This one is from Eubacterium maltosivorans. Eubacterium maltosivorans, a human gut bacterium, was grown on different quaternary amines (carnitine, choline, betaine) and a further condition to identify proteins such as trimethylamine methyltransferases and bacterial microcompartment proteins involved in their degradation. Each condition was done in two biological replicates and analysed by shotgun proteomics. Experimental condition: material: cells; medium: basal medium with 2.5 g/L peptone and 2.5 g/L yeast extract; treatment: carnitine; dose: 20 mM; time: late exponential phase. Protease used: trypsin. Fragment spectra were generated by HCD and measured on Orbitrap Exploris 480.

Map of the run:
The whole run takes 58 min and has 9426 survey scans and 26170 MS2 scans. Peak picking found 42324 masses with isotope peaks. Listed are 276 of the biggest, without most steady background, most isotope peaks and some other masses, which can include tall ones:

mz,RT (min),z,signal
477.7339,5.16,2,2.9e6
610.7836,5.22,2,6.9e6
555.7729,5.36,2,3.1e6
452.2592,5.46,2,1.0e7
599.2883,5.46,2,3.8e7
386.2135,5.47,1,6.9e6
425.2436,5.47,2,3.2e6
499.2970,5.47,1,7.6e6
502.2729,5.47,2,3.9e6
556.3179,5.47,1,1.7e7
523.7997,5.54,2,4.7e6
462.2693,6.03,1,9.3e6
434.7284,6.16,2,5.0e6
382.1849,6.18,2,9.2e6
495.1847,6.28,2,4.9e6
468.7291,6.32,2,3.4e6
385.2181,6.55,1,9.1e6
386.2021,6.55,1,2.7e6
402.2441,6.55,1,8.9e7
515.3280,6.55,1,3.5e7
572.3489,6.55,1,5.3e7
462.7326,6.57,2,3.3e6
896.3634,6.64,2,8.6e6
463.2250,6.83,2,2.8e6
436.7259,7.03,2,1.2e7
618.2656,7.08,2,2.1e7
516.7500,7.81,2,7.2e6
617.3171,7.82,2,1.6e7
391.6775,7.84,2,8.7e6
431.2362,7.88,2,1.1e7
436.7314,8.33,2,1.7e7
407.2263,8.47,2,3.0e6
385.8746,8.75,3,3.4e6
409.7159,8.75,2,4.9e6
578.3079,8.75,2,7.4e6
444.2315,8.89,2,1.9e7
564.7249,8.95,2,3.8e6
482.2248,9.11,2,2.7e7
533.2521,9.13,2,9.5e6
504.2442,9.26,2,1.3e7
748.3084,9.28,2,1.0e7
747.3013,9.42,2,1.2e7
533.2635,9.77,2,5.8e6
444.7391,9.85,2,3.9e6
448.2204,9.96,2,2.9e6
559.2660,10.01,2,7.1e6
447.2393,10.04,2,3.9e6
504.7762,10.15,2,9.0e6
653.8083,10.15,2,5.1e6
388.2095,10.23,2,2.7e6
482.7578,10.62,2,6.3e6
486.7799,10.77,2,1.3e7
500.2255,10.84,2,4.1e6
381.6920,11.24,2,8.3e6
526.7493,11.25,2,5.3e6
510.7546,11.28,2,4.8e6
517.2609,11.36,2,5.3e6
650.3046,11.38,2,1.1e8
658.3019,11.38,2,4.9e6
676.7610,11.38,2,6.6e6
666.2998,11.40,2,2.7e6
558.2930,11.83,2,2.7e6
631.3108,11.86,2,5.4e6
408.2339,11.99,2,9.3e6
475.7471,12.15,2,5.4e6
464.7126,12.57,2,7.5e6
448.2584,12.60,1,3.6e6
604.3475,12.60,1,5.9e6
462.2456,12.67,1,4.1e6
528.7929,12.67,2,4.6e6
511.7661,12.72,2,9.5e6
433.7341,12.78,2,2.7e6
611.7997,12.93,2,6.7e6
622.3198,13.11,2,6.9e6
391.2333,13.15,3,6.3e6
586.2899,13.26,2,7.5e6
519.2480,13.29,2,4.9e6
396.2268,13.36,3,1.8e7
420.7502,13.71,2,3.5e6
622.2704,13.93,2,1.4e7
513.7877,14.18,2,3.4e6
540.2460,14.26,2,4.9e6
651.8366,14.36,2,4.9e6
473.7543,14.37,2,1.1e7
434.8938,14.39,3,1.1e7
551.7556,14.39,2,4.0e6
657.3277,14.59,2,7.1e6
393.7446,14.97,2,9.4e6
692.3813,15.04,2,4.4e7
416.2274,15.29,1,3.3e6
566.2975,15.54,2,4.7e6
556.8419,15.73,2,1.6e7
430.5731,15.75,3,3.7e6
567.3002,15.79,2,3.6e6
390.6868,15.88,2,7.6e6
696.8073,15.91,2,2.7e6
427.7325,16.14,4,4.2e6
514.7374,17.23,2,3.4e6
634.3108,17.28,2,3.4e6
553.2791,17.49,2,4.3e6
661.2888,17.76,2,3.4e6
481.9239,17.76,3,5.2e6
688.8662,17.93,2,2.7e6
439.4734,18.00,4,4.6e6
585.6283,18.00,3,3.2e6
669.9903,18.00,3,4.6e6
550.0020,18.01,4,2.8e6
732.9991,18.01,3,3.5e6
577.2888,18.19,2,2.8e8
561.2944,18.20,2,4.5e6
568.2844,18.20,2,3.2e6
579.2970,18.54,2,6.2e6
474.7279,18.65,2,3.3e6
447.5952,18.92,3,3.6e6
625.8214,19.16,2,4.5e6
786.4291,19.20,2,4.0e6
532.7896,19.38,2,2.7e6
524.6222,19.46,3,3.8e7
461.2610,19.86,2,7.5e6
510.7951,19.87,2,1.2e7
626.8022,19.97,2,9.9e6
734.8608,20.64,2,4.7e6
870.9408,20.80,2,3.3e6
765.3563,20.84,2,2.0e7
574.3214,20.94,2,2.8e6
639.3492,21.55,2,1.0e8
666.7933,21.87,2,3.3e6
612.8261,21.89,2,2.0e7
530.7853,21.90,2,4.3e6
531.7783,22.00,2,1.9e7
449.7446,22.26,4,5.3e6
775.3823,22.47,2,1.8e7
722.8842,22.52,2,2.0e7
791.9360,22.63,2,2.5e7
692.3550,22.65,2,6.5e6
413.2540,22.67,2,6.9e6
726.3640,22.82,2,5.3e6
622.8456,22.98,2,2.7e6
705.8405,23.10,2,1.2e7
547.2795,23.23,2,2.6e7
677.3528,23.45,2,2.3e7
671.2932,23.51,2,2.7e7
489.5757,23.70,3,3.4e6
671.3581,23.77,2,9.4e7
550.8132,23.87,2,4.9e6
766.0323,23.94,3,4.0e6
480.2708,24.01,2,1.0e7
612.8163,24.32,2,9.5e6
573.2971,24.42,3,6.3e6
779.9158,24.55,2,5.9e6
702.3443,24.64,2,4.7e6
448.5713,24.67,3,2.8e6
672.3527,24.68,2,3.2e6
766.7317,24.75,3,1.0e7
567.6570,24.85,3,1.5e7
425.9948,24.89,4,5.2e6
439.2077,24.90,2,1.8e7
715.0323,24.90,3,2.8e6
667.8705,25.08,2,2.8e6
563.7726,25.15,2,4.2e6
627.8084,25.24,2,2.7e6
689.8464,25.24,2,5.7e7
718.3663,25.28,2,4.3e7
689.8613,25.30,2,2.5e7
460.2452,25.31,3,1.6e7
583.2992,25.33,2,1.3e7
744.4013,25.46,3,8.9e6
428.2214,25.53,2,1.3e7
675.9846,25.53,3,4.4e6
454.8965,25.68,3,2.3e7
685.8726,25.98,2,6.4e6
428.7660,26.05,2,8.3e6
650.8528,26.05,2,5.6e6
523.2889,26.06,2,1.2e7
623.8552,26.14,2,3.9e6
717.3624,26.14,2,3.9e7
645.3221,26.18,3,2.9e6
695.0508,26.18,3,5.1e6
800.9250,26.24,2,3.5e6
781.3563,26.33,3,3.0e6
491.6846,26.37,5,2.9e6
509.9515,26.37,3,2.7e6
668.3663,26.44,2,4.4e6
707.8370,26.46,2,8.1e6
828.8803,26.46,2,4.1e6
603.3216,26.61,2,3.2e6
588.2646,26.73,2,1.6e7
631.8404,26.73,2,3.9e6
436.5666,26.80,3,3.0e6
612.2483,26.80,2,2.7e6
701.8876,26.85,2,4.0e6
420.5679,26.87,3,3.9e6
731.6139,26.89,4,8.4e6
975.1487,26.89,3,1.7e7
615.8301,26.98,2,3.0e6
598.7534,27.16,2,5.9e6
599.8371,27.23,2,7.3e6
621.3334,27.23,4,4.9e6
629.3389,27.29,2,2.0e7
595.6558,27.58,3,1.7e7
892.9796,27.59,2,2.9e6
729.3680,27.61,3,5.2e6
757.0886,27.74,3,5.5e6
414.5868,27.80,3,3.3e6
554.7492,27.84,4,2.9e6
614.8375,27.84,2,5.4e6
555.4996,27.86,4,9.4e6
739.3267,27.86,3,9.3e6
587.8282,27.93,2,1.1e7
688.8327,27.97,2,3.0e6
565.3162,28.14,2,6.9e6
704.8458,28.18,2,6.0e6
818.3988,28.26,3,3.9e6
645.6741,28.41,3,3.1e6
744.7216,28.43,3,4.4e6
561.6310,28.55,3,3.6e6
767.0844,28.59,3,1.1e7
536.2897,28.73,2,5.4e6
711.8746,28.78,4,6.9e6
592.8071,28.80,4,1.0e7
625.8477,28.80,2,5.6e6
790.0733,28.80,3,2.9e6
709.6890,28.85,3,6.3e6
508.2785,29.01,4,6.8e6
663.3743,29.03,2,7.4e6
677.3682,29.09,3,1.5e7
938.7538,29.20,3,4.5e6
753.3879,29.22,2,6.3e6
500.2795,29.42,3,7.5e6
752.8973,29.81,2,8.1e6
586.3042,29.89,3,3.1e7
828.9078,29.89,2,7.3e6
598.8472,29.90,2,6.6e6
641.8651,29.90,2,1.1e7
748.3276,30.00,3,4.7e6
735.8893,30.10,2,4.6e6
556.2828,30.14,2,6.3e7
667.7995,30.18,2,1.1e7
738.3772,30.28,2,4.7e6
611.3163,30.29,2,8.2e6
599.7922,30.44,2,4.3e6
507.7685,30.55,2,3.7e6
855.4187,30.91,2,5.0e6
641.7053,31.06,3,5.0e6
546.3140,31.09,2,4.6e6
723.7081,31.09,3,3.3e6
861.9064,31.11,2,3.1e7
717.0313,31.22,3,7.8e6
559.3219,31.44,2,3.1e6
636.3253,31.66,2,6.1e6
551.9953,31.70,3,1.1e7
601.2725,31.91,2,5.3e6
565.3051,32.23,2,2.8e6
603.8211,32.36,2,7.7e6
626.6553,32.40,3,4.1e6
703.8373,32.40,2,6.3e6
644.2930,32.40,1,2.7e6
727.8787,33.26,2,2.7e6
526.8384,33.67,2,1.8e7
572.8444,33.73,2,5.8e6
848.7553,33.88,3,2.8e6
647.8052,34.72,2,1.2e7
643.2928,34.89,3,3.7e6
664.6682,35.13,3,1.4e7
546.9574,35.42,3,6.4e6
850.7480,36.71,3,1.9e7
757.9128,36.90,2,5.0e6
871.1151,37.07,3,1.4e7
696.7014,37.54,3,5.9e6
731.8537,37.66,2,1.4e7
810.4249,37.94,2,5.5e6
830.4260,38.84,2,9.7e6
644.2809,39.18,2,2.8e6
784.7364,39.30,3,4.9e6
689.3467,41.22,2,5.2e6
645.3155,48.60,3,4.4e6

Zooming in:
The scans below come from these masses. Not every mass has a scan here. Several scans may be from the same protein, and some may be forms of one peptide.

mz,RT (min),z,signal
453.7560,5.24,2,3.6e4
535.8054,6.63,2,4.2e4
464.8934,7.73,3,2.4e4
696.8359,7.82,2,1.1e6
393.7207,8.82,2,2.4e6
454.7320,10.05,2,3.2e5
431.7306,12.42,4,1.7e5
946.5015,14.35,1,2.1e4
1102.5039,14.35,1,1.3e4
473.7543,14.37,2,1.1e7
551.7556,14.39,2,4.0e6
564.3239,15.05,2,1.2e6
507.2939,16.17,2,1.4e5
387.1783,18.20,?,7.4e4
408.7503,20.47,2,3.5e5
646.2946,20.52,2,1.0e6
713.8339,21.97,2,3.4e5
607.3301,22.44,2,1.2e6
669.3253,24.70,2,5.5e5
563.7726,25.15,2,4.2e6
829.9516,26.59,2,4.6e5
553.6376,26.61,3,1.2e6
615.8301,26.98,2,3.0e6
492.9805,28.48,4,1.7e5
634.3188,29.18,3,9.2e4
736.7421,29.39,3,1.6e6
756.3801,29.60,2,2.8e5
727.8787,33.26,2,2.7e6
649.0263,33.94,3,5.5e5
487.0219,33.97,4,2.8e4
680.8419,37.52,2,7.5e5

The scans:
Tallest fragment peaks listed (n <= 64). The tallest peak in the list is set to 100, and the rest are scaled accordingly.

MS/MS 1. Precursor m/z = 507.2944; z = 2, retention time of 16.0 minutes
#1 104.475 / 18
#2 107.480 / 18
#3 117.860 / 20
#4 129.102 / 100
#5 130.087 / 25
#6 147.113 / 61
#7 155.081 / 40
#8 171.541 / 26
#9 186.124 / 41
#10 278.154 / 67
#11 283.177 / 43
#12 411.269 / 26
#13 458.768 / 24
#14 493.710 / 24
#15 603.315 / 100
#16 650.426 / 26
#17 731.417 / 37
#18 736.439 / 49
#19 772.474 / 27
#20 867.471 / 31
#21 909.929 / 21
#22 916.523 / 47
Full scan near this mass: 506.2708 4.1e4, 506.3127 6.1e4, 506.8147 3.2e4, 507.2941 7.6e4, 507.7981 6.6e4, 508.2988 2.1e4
Matched peaks: 147.113: y1, 278.154: y2, 603.315: y5, 731.417: y6, 916.523: y8, 458.768: y8 2+, 155.081: b2, 283.177: b3, 411.269: b4, 736.439: b7, 867.471: b8, 129.102: y1-H2O, 130.087: y1-NH3, 186.124: internal GK
Suggested sequence: PGKKPVEMK 99%

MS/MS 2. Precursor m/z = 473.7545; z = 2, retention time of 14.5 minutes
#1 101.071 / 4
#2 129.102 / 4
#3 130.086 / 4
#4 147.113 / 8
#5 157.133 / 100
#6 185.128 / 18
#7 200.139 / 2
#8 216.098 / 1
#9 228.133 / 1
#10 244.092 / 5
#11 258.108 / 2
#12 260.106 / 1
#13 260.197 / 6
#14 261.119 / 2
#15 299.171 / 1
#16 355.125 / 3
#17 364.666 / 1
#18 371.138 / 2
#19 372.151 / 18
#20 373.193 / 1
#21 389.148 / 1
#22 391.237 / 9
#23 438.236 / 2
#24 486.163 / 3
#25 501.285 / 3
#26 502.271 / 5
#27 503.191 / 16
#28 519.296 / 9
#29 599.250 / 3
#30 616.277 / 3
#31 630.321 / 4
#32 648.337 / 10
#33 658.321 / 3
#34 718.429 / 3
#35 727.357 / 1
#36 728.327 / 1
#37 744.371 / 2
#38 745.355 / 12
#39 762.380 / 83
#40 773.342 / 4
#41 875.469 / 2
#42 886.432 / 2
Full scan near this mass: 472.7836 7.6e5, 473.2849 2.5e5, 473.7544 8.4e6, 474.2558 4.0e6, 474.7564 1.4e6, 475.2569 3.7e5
Matched peaks: 147.113: y1, 260.197: y2, 391.237: y3, 519.296: y4, 648.337: y5, 762.380: y6, 875.469: y7, 438.236: y7 2+, 185.128: b2, 299.171: b3, 129.102: y1-H2O, 130.086: y1-NH3, 501.285: y4-H2O, 502.271: y4-NH3, 630.321: y5-H2O, 744.371: y6-H2O, 745.355: y6-NH3, 157.133: a2, 200.139: internal IN-CO, 216.098: internal NE-CO, 228.133: internal IN, 244.092: internal NE, 258.108: internal EQ, 260.106: internal QM, 371.138: internal EQM-H2O, 372.151: internal NEQ, 373.193: internal QML, 389.148: internal EQM, 503.191: internal NEQM, 101.071: imm Q
Suggested sequence: AINEQMLK 99%

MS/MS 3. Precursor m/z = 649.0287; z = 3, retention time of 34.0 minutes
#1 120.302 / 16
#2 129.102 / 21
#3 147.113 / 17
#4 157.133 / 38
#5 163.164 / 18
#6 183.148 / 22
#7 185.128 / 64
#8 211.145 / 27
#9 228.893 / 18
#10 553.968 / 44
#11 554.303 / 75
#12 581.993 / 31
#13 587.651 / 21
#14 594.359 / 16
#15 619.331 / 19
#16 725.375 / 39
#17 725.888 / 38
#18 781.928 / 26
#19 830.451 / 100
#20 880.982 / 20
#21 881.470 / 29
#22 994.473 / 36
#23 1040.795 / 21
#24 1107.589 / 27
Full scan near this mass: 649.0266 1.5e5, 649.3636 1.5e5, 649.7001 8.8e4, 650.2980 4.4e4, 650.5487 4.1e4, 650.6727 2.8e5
Matched peaks: 147.113: y1, 994.473: y9, 1107.589: y10, 725.375: y13 2+, 781.928: y14 2+, 830.451: y15 2+, 553.968: y15 3+, 880.982: y16 2+, 587.651: y16 3+, 185.128: b2, 129.102: y1-H2O, 157.133: a2, 183.148: internal PI-CO, 211.145: internal PI, 554.303: y15 3+ 13C
Suggested sequence: ALTPIVDKLSEEMSGKVK 90%

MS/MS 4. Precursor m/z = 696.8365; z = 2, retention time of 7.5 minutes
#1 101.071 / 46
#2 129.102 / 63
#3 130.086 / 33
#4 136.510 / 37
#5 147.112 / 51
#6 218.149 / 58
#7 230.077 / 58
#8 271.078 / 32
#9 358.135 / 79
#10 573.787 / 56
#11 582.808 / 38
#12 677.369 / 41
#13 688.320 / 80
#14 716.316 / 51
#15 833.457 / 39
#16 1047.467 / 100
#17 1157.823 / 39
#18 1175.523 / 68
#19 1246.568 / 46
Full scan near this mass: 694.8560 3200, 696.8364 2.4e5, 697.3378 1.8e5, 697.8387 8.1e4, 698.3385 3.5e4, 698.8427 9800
Matched peaks: 147.112: y1, 218.149: y2, 677.369: y6, 833.457: y7, 230.077: b2, 358.135: b3, 716.316: b6, 1047.467: b9, 1175.523: b10, 1246.568: b11, 129.102: y1-H2O, 130.086: y1-NH3, 573.787: y10-NH3 2+, 688.320: p-NH3 2+, 101.071: imm Q
Suggested sequence: NDQMARPAYQAK 99%

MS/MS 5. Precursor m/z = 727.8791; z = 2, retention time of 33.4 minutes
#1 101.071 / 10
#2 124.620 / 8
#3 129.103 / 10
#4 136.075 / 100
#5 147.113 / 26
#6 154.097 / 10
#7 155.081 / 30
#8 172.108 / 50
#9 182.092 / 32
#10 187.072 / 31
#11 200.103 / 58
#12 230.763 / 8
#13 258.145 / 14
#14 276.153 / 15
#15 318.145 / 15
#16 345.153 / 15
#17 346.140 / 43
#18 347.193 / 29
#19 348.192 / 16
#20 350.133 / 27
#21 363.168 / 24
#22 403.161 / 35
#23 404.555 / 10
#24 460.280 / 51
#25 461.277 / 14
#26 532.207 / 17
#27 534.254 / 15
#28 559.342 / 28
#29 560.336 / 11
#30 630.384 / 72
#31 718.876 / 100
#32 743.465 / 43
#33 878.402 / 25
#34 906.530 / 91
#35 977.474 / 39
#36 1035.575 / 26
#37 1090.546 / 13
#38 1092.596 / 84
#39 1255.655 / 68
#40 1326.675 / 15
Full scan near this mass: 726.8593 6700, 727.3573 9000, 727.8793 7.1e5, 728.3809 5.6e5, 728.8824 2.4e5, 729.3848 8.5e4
Matched peaks: 147.113: y1, 276.153: y2, 347.193: y3, 460.280: y4, 559.342: y5, 630.384: y6, 743.465: y7, 906.530: y8, 1035.575: y9, 1092.596: y10, 1255.655: y11, 1326.675: y12, 200.103: b2, 363.168: b3, 129.103: y1-H2O, 258.145: y2-H2O, 182.092: b2-H2O, 345.153: b3-H2O, 346.140: b3-NH3, 403.161: b4-NH3, 532.207: b5-NH3, 878.402: b8-H2O, 977.474: b9-H2O, 1090.546: b10-H2O, 101.071: a1, 172.108: a2, 718.876: p-H2O 2+, 187.072: internal GE, 348.192: internal YLA, 350.133: internal YGE, 136.075: imm Y
Suggested sequence: QAYGEYLAVLAEK 99%

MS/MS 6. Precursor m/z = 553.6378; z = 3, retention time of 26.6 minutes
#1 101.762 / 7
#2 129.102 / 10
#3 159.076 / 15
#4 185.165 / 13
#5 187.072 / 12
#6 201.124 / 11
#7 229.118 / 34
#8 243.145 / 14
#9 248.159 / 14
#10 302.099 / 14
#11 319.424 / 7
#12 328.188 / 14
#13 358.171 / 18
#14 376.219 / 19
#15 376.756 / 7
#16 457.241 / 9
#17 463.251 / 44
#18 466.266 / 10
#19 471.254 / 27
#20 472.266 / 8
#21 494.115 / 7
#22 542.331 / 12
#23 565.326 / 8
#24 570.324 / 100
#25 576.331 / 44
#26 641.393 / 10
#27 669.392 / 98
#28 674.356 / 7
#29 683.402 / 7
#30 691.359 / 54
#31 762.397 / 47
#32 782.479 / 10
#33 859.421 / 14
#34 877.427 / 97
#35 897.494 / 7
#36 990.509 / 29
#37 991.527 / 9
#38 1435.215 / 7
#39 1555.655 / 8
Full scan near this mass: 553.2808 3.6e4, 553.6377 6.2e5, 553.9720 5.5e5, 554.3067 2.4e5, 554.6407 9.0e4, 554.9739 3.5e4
Matched peaks: 248.159: y2, 376.219: y4, 463.251: y5, 576.331: y6, 691.359: y7, 762.397: y8, 877.427: y9, 990.509: y10, 243.145: b2, 358.171: b3, 471.254: b4, 570.324: b5, 669.392: b6, 782.479: b7, 897.494: b8, 129.102: y1-H2O, 859.421: y9-H2O, 542.331: a5, 641.393: a6, 159.076: internal DA-CO, 187.072: internal DA, 201.124: internal LS, 229.118: internal DI, 302.099: internal DAD, 328.188: internal DIV
Suggested sequence: NKDIVVLDADLSGATK 99%

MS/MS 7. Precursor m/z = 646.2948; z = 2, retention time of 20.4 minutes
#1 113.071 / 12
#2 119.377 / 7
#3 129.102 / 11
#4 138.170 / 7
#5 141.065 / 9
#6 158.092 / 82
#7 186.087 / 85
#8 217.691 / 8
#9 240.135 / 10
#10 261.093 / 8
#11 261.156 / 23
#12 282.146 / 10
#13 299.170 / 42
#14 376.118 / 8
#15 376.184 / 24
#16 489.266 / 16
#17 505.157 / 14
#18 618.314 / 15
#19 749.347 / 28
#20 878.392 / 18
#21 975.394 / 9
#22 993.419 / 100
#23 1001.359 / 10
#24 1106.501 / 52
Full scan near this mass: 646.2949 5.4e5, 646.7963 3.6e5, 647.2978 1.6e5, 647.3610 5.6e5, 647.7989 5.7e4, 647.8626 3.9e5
Matched peaks: 261.156: y2, 376.184: y3, 489.266: y4, 618.314: y5, 749.347: y6, 878.392: y7, 993.419: y8, 1106.501: y9, 186.087: b2, 299.170: b3, 129.102: y1-H2O, 282.146: b3-NH3, 158.092: a2, 376.118: internal DEM, 505.157: internal DEME
Suggested sequence: NAIDEMELDNK 99%

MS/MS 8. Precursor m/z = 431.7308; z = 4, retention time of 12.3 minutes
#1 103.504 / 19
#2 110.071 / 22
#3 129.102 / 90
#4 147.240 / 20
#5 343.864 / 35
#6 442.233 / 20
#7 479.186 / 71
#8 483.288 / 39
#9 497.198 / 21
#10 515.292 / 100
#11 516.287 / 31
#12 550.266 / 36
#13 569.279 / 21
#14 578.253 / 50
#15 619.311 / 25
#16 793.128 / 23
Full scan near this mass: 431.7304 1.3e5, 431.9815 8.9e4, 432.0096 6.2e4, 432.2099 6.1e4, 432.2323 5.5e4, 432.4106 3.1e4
Matched peaks: 619.311: y5, 515.292: y9 2+, 343.864: y9 3+, 497.198: b4, 129.102: y1-H2O, 479.186: b4-H2O, 578.253: b5-H2O, 110.071: imm H
Suggested sequence: ETEHVVPGKKPVEM[+15.9949]K 60%

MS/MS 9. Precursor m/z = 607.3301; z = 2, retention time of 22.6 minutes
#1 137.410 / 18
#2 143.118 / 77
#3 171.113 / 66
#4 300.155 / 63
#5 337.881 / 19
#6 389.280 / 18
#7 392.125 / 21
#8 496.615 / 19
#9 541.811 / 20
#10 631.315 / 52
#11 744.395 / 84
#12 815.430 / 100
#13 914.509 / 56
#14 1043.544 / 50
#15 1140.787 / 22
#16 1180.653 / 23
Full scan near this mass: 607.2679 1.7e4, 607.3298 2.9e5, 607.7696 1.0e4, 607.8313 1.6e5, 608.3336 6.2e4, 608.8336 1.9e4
Matched peaks: 631.315: y5, 744.395: y6, 815.430: y7, 914.509: y8, 1043.544: y9, 171.113: b2, 300.155: b3, 143.118: a2
Suggested sequence: AVEVALNDLNR 99%

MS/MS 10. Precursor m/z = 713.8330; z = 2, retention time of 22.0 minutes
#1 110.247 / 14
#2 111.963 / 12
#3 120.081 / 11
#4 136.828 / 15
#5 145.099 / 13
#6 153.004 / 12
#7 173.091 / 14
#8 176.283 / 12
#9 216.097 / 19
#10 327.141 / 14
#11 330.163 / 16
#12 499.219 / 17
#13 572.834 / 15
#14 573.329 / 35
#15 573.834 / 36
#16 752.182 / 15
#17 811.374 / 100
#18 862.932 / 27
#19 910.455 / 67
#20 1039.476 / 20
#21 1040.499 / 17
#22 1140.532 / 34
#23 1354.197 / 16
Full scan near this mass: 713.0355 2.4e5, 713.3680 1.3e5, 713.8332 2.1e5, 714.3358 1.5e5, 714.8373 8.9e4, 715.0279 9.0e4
Matched peaks: 811.374: y7, 1039.476: y9, 1140.532: y10, 173.091: b2, 499.219: b5-H2O, 145.099: a2, 216.097: internal TN, 330.163: internal TEV, 120.081: imm F
Suggested sequence: ATNTEVVSCEFAR 90%

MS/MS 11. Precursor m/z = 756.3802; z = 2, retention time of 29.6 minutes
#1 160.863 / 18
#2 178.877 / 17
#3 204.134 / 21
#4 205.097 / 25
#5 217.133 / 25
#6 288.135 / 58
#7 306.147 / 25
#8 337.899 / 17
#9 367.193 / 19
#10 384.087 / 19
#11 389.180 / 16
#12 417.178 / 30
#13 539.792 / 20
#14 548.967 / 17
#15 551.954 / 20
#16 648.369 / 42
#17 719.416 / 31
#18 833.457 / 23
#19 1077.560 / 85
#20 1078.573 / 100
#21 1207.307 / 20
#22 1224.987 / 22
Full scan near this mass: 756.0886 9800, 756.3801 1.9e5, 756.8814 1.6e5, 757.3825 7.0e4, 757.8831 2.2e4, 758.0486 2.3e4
Matched peaks: 204.134: y2, 367.193: y3, 648.369: y6, 719.416: y7, 833.457: y8, 1077.560: y10, 205.097: b2, 306.147: b3, 288.135: b3-H2O, 417.178: b4-H2O
Suggested sequence: GFTEPFNAPIAYGK 99%

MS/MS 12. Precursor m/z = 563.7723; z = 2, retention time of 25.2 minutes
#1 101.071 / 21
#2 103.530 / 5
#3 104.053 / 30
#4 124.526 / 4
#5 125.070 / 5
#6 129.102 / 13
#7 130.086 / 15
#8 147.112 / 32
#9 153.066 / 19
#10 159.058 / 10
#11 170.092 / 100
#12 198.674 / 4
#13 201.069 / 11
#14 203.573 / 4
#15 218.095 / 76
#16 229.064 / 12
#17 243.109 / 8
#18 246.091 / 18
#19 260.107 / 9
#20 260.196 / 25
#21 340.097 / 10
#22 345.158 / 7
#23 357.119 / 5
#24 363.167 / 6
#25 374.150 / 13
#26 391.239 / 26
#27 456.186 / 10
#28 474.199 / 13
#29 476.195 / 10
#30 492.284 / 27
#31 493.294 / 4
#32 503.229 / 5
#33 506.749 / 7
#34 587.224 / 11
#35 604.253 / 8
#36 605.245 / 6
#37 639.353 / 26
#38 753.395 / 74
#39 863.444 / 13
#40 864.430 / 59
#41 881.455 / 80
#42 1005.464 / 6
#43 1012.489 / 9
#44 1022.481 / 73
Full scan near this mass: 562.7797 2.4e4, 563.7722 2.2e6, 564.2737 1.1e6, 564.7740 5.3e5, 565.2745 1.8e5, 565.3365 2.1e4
Matched peaks: 147.112: y1, 260.196: y2, 391.239: y3, 492.284: y4, 639.353: y5, 753.395: y6, 881.455: y7, 1012.489: y8, 506.749: y8 2+, 246.091: b2, 374.150: b3, 129.102: y1-H2O, 130.086: y1-NH3, 863.444: y7-H2O, 864.430: y7-NH3, 229.064: b2-NH3, 357.119: b3-NH3, 218.095: a2, 243.109: internal QN, 260.107: internal MQ, 345.158: internal NFT-H2O, 363.167: internal NFT, 101.071: imm Q, 104.053: imm M
Suggested sequence: NMQNFTMLK 99%

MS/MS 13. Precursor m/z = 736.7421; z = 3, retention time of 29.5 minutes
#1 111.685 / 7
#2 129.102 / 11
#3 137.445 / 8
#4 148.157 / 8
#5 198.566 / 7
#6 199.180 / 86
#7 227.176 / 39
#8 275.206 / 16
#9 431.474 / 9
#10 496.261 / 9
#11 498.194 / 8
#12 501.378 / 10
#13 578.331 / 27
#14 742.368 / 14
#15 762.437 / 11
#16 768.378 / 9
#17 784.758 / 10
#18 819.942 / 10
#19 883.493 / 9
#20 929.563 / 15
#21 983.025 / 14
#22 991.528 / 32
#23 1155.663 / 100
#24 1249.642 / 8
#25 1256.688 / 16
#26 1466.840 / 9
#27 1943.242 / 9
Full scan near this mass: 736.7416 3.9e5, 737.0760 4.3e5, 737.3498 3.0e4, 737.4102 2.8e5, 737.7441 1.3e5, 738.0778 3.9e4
Matched peaks: 275.206: y2, 501.378: y4, 929.563: y8, 1155.663: y10, 578.331: y10 2+, 1256.688: y11, 1466.840: y13, 762.437: y14 2+, 883.493: y17 2+, 991.528: y19 2+, 227.176: b2, 742.368: b8, 129.102: y1-H2O, 983.025: y19-NH3 2+, 199.180: a2
Suggested sequence: IISEGANGPLTPEADEILIKK 90%

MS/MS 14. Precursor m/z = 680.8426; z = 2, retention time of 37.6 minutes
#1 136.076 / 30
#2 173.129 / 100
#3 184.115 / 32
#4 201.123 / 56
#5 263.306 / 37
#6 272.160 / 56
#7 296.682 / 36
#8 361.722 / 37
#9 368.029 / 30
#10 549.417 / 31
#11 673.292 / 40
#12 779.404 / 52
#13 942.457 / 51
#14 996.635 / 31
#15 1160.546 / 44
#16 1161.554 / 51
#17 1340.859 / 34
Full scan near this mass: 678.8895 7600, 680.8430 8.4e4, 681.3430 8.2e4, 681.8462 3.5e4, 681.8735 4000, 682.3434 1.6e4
Matched peaks: 942.457: y8, 201.123: b2, 272.160: b3, 173.129: a2, 136.076: imm Y
Suggested sequence: SLAFYEDALGFK 90%

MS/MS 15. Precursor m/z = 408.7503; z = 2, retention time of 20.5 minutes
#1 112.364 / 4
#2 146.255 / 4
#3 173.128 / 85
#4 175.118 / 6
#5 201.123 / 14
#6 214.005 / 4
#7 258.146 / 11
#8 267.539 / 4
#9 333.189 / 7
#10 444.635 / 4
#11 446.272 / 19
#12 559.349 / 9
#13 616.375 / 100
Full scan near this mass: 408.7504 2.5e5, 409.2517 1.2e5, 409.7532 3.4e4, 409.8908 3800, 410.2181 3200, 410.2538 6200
Matched peaks: 175.118: y1, 333.189: y3, 446.272: y4, 559.349: y5, 616.375: y6, 201.123: b2, 258.146: b3, 173.128: a2
Suggested sequence: SIGILSAR 99%

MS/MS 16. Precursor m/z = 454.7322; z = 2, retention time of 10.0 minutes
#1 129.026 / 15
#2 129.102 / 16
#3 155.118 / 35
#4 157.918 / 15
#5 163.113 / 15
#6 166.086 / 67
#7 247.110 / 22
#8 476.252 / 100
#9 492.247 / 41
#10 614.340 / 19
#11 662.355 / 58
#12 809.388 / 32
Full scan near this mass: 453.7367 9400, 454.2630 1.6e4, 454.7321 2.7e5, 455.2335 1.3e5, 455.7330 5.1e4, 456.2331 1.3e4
Matched peaks: 476.252: y4, 662.355: y6, 809.388: y7, 247.110: b2, 129.102: y1-H2O
Suggested sequence: VM[+15.9949]SVPTMK 90%

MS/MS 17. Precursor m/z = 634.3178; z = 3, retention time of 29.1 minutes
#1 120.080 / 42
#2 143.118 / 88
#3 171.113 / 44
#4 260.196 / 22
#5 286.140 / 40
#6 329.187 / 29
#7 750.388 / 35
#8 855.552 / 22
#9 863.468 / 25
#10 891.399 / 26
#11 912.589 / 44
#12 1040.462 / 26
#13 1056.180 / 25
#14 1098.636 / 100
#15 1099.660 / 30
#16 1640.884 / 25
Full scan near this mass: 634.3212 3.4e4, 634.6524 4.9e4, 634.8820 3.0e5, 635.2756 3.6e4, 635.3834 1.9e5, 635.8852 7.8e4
Matched peaks: 891.399: y9, 750.388: b9, 863.468: b10, 120.080: imm F
Suggested sequence: GGAGHGSLIIFGAEDVSDAK 60%

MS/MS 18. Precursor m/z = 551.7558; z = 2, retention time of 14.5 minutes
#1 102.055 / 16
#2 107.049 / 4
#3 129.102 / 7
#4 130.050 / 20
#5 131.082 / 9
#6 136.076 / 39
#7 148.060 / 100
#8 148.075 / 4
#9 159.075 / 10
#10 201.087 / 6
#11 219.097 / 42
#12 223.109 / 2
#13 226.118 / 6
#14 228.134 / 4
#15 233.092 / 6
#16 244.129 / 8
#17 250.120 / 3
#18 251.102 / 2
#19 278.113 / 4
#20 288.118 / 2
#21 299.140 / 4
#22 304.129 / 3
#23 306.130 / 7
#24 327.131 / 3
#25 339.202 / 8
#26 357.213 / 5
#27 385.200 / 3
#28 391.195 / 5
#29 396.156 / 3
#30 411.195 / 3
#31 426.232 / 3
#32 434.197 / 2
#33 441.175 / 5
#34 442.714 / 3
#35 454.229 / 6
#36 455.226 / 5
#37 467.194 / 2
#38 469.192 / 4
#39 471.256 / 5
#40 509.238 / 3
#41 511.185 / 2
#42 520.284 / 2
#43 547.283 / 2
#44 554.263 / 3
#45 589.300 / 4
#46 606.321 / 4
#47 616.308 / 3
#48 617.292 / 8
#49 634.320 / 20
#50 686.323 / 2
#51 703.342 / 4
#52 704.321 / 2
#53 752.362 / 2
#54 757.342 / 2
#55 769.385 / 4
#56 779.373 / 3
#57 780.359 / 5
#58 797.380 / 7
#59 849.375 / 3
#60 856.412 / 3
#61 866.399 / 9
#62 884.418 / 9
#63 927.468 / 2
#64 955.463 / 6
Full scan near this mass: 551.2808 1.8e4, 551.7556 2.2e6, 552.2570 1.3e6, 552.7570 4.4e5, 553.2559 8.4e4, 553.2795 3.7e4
Matched peaks: 148.060: y1, 219.097: y2, 306.130: y3, 469.192: y4, 244.129: b2, 357.213: b3, 471.256: b4, 634.320: b5, 797.380: b6, 884.418: b7, 442.714: b7 2+, 130.050: y1-H2O, 201.087: y2-H2O, 288.118: y3-H2O, 226.118: b2-H2O, 339.202: b3-H2O, 454.229: b4-NH3, 616.308: b5-H2O, 617.292: b5-NH3, 779.373: b6-H2O, 780.359: b6-NH3, 866.399: b7-H2O, 434.197: b7-NH3 2+, 606.321: a5, 769.385: a6, 131.082: internal SA-CO, 159.075: internal SA, 223.109: internal YS-CO, 228.134: internal LN, 233.092: internal YS-H2O, 250.120: internal NY-CO, 251.102: internal YS, 278.113: internal NY, 299.140: internal YY-CO, 327.131: internal YY, 391.195: internal LNY, 441.175: internal NYY, 554.263: internal LNYY, 102.055: imm E, 136.076: imm Y
Suggested sequence: DKLNYYSAE 99%

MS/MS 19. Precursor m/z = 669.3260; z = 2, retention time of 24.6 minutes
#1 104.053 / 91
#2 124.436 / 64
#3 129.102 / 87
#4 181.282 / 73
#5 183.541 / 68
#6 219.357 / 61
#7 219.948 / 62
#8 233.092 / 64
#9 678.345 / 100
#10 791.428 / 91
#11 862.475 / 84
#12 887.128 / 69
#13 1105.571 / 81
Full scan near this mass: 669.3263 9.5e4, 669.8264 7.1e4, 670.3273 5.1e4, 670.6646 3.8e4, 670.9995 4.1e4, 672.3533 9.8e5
Matched peaks: 678.345: y6, 791.428: y7, 862.475: y8, 1105.571: y10, 233.092: b2, 129.102: y1-H2O, 104.053: imm M
Suggested sequence: MTNEALGMIETK 90%

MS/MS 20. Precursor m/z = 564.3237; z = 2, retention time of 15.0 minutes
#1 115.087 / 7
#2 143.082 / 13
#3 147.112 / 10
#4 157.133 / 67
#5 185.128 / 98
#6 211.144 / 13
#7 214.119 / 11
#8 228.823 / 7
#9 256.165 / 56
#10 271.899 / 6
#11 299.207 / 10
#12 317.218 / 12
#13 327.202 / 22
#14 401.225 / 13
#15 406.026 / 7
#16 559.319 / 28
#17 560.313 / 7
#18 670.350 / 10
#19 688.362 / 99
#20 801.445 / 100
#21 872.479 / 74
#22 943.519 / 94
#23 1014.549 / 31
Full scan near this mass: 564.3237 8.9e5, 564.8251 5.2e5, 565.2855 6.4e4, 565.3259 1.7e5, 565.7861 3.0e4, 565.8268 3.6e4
Matched peaks: 147.112: y1, 317.218: y3, 559.319: y5, 688.362: y6, 801.445: y7, 401.225: y7 2+, 872.479: y8, 943.519: y9, 1014.549: y10, 185.128: b2, 256.165: b3, 327.202: b4, 299.207: y3-H2O, 670.350: y6-H2O, 157.133: a2, 115.087: internal AA-CO, 143.082: internal AA, 214.119: internal AAA
Suggested sequence: LAAAIENQGLK 99%

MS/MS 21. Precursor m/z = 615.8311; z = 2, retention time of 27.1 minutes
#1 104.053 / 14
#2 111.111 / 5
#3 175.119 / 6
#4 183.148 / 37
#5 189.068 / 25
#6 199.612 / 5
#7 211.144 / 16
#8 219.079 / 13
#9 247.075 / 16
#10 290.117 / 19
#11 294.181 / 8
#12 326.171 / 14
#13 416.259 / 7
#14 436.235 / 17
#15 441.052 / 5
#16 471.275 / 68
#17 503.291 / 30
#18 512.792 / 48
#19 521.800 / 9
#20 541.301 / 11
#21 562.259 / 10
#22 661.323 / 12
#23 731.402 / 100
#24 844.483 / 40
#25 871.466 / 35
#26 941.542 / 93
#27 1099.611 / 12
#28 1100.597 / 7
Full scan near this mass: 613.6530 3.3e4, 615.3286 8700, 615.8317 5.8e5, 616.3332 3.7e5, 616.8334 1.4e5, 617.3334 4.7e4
Matched peaks: 175.119: y1, 416.259: y4, 503.291: y5, 731.402: y7, 844.483: y8, 941.542: y9, 471.275: y9 2+, 521.800: y10 2+, 1099.611: y11, 189.068: b2, 290.117: b3, 512.792: y10-H2O 2+, 541.301: y11-H2O 2+, 183.148: internal PI-CO, 211.144: internal PI, 326.171: internal PID, 104.053: imm M
Suggested sequence: MGTPIDLSAVAR 99%

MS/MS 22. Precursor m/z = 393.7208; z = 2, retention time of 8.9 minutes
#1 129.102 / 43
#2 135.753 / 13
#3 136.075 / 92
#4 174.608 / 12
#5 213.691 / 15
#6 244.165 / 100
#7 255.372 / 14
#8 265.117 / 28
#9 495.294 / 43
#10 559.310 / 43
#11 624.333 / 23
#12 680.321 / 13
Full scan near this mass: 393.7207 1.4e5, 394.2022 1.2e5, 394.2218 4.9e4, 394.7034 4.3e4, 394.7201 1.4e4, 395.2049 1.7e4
Matched peaks: 244.165: y2, 559.310: y5, 129.102: y1-H2O
Suggested sequence: GGITVDPK 90%

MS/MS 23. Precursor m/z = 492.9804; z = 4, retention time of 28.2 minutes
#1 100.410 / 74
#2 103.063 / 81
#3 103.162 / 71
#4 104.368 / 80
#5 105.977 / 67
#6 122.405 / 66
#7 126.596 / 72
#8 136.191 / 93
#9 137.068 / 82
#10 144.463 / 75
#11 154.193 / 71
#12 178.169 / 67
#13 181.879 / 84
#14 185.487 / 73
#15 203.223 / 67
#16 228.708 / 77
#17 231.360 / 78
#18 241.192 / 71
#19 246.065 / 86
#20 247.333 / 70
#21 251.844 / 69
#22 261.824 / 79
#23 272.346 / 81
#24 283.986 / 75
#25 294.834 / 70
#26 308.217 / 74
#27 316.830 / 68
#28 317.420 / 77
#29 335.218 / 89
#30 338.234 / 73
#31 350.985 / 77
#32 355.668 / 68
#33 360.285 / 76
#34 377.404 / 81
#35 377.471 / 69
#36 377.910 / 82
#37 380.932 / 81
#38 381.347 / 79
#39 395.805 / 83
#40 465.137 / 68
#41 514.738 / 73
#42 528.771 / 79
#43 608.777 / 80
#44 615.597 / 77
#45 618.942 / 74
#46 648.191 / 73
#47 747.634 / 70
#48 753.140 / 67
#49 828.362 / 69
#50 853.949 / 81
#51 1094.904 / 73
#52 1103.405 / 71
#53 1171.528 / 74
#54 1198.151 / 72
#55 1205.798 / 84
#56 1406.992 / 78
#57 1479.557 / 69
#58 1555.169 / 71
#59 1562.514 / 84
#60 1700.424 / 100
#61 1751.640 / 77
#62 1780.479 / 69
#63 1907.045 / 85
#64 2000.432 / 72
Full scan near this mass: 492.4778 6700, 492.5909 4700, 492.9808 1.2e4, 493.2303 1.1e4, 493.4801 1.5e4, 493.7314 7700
Matched peaks: no ion series assigned
Suggested sequence: unknown

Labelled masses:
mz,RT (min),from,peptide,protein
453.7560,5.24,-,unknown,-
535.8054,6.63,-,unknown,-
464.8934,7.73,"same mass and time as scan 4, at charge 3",NDQMARPAYQAK,pduD
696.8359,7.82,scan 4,NDQMARPAYQAK,pduD
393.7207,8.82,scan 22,GGITVDPK,Glutamate dehydrogenase (A0A4P9CEG8)
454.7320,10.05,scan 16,VM[+15.9949]SVPTMK,trxA
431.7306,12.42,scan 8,ETEHVVPGKKPVEM[+15.9949]K (uncertain),"pduD, if the peptide is right"
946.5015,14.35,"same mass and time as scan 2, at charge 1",AINEQMLK,pduD
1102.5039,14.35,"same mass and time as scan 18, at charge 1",DKLNYYSAE,trxA
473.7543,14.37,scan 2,AINEQMLK,pduD
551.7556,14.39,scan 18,DKLNYYSAE,trxA
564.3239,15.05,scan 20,LAAAIENQGLK,aroF
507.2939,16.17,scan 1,PGKKPVEMK,pduD
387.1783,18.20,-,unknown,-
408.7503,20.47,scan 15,SIGILSAR,Propanediol utilization microcompartment protein PduB (A0A4P9C8C6)
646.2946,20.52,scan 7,NAIDEMELDNK,Glutamate dehydrogenase (A0A4P9CEG8)
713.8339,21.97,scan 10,ATNTEVVSCEFAR,Propanediol utilization microcompartment protein PduB (A0A4P9C8C6)
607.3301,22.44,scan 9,AVEVALNDLNR,Propanediol utilization microcompartment protein PduB (A0A4P9C8C6)
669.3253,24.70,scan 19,MTNEALGMIETK,pduA
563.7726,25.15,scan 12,NMQNFTMLK,aroF
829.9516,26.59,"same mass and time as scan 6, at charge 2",NKDIVVLDADLSGATK,Transketolase (A0A4P9CAR2)
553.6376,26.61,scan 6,NKDIVVLDADLSGATK,Transketolase (A0A4P9CAR2)
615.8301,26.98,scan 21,MGTPIDLSAVAR,Type 1 encapsulin shell protein (A0A4P9C5Y2)
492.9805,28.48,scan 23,unknown,-
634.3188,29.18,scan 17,GGAGHGSLIIFGAEDVSDAK (uncertain),"Propanediol utilization microcompartment protein PduB (A0A4P9C8C6), if the peptide is right"
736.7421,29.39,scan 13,IISEGANGPLTPEADEILIKK,Glutamate dehydrogenase (A0A4P9CEG8)
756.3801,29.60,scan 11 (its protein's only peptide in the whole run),GFTEPFNAPIAYGK,FAD-dependent oxidoreductase (A0A4P9C9P2) (rests on one peptide)
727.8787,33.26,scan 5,QAYGEYLAVLAEK,Transketolase (A0A4P9CAR2)
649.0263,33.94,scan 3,ALTPIVDKLSEEMSGKVK,trxA
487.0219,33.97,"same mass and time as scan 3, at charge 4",ALTPIVDKLSEEMSGKVK,trxA
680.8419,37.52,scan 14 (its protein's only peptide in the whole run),SLAFYEDALGFK,gloA (rests on one peptide)

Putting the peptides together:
- Scans 1, 2 and 4: 3 peptides of Propanediol dehydratase medium subunit PduD (pduD, A0A4P9C8G2). These scans cover residues 2-9, 186-197 and 211-219 of its 223 residues. Scan 8 may belong here too.
- Scans 3, 16 and 18: 3 peptides of Thioredoxin (trxA, A0A4P9C9U5). These scans cover residues 35-52, 70-77 and 99-107 of its 107 residues.
- Scans 5 and 6: 2 peptides of Transketolase (CPZ25_010840, A0A4P9CAR2). These scans cover residues 8-36 of its 313 residues.
- Scans 7, 13 and 22: 3 peptides of Glutamate dehydrogenase (CPZ25_017985, A0A4P9CEG8). These scans cover residues 14-24, 106-113 and 311-331 of its 416 residues.
- Scans 9, 10 and 15: 3 peptides of Propanediol utilization microcompartment protein PduB (CPZ25_010725, A0A4P9C8C6). These scans cover residues 70-77, 93-105 and 130-140 of its 261 residues. Scan 17 may belong here too.
- Scans 12 and 20: 2 peptides of 3-deoxy-7-phosphoheptulonate synthase (aroF, A0A4P9C9W5). These scans cover residues 17-27 and 186-194 of its 336 residues.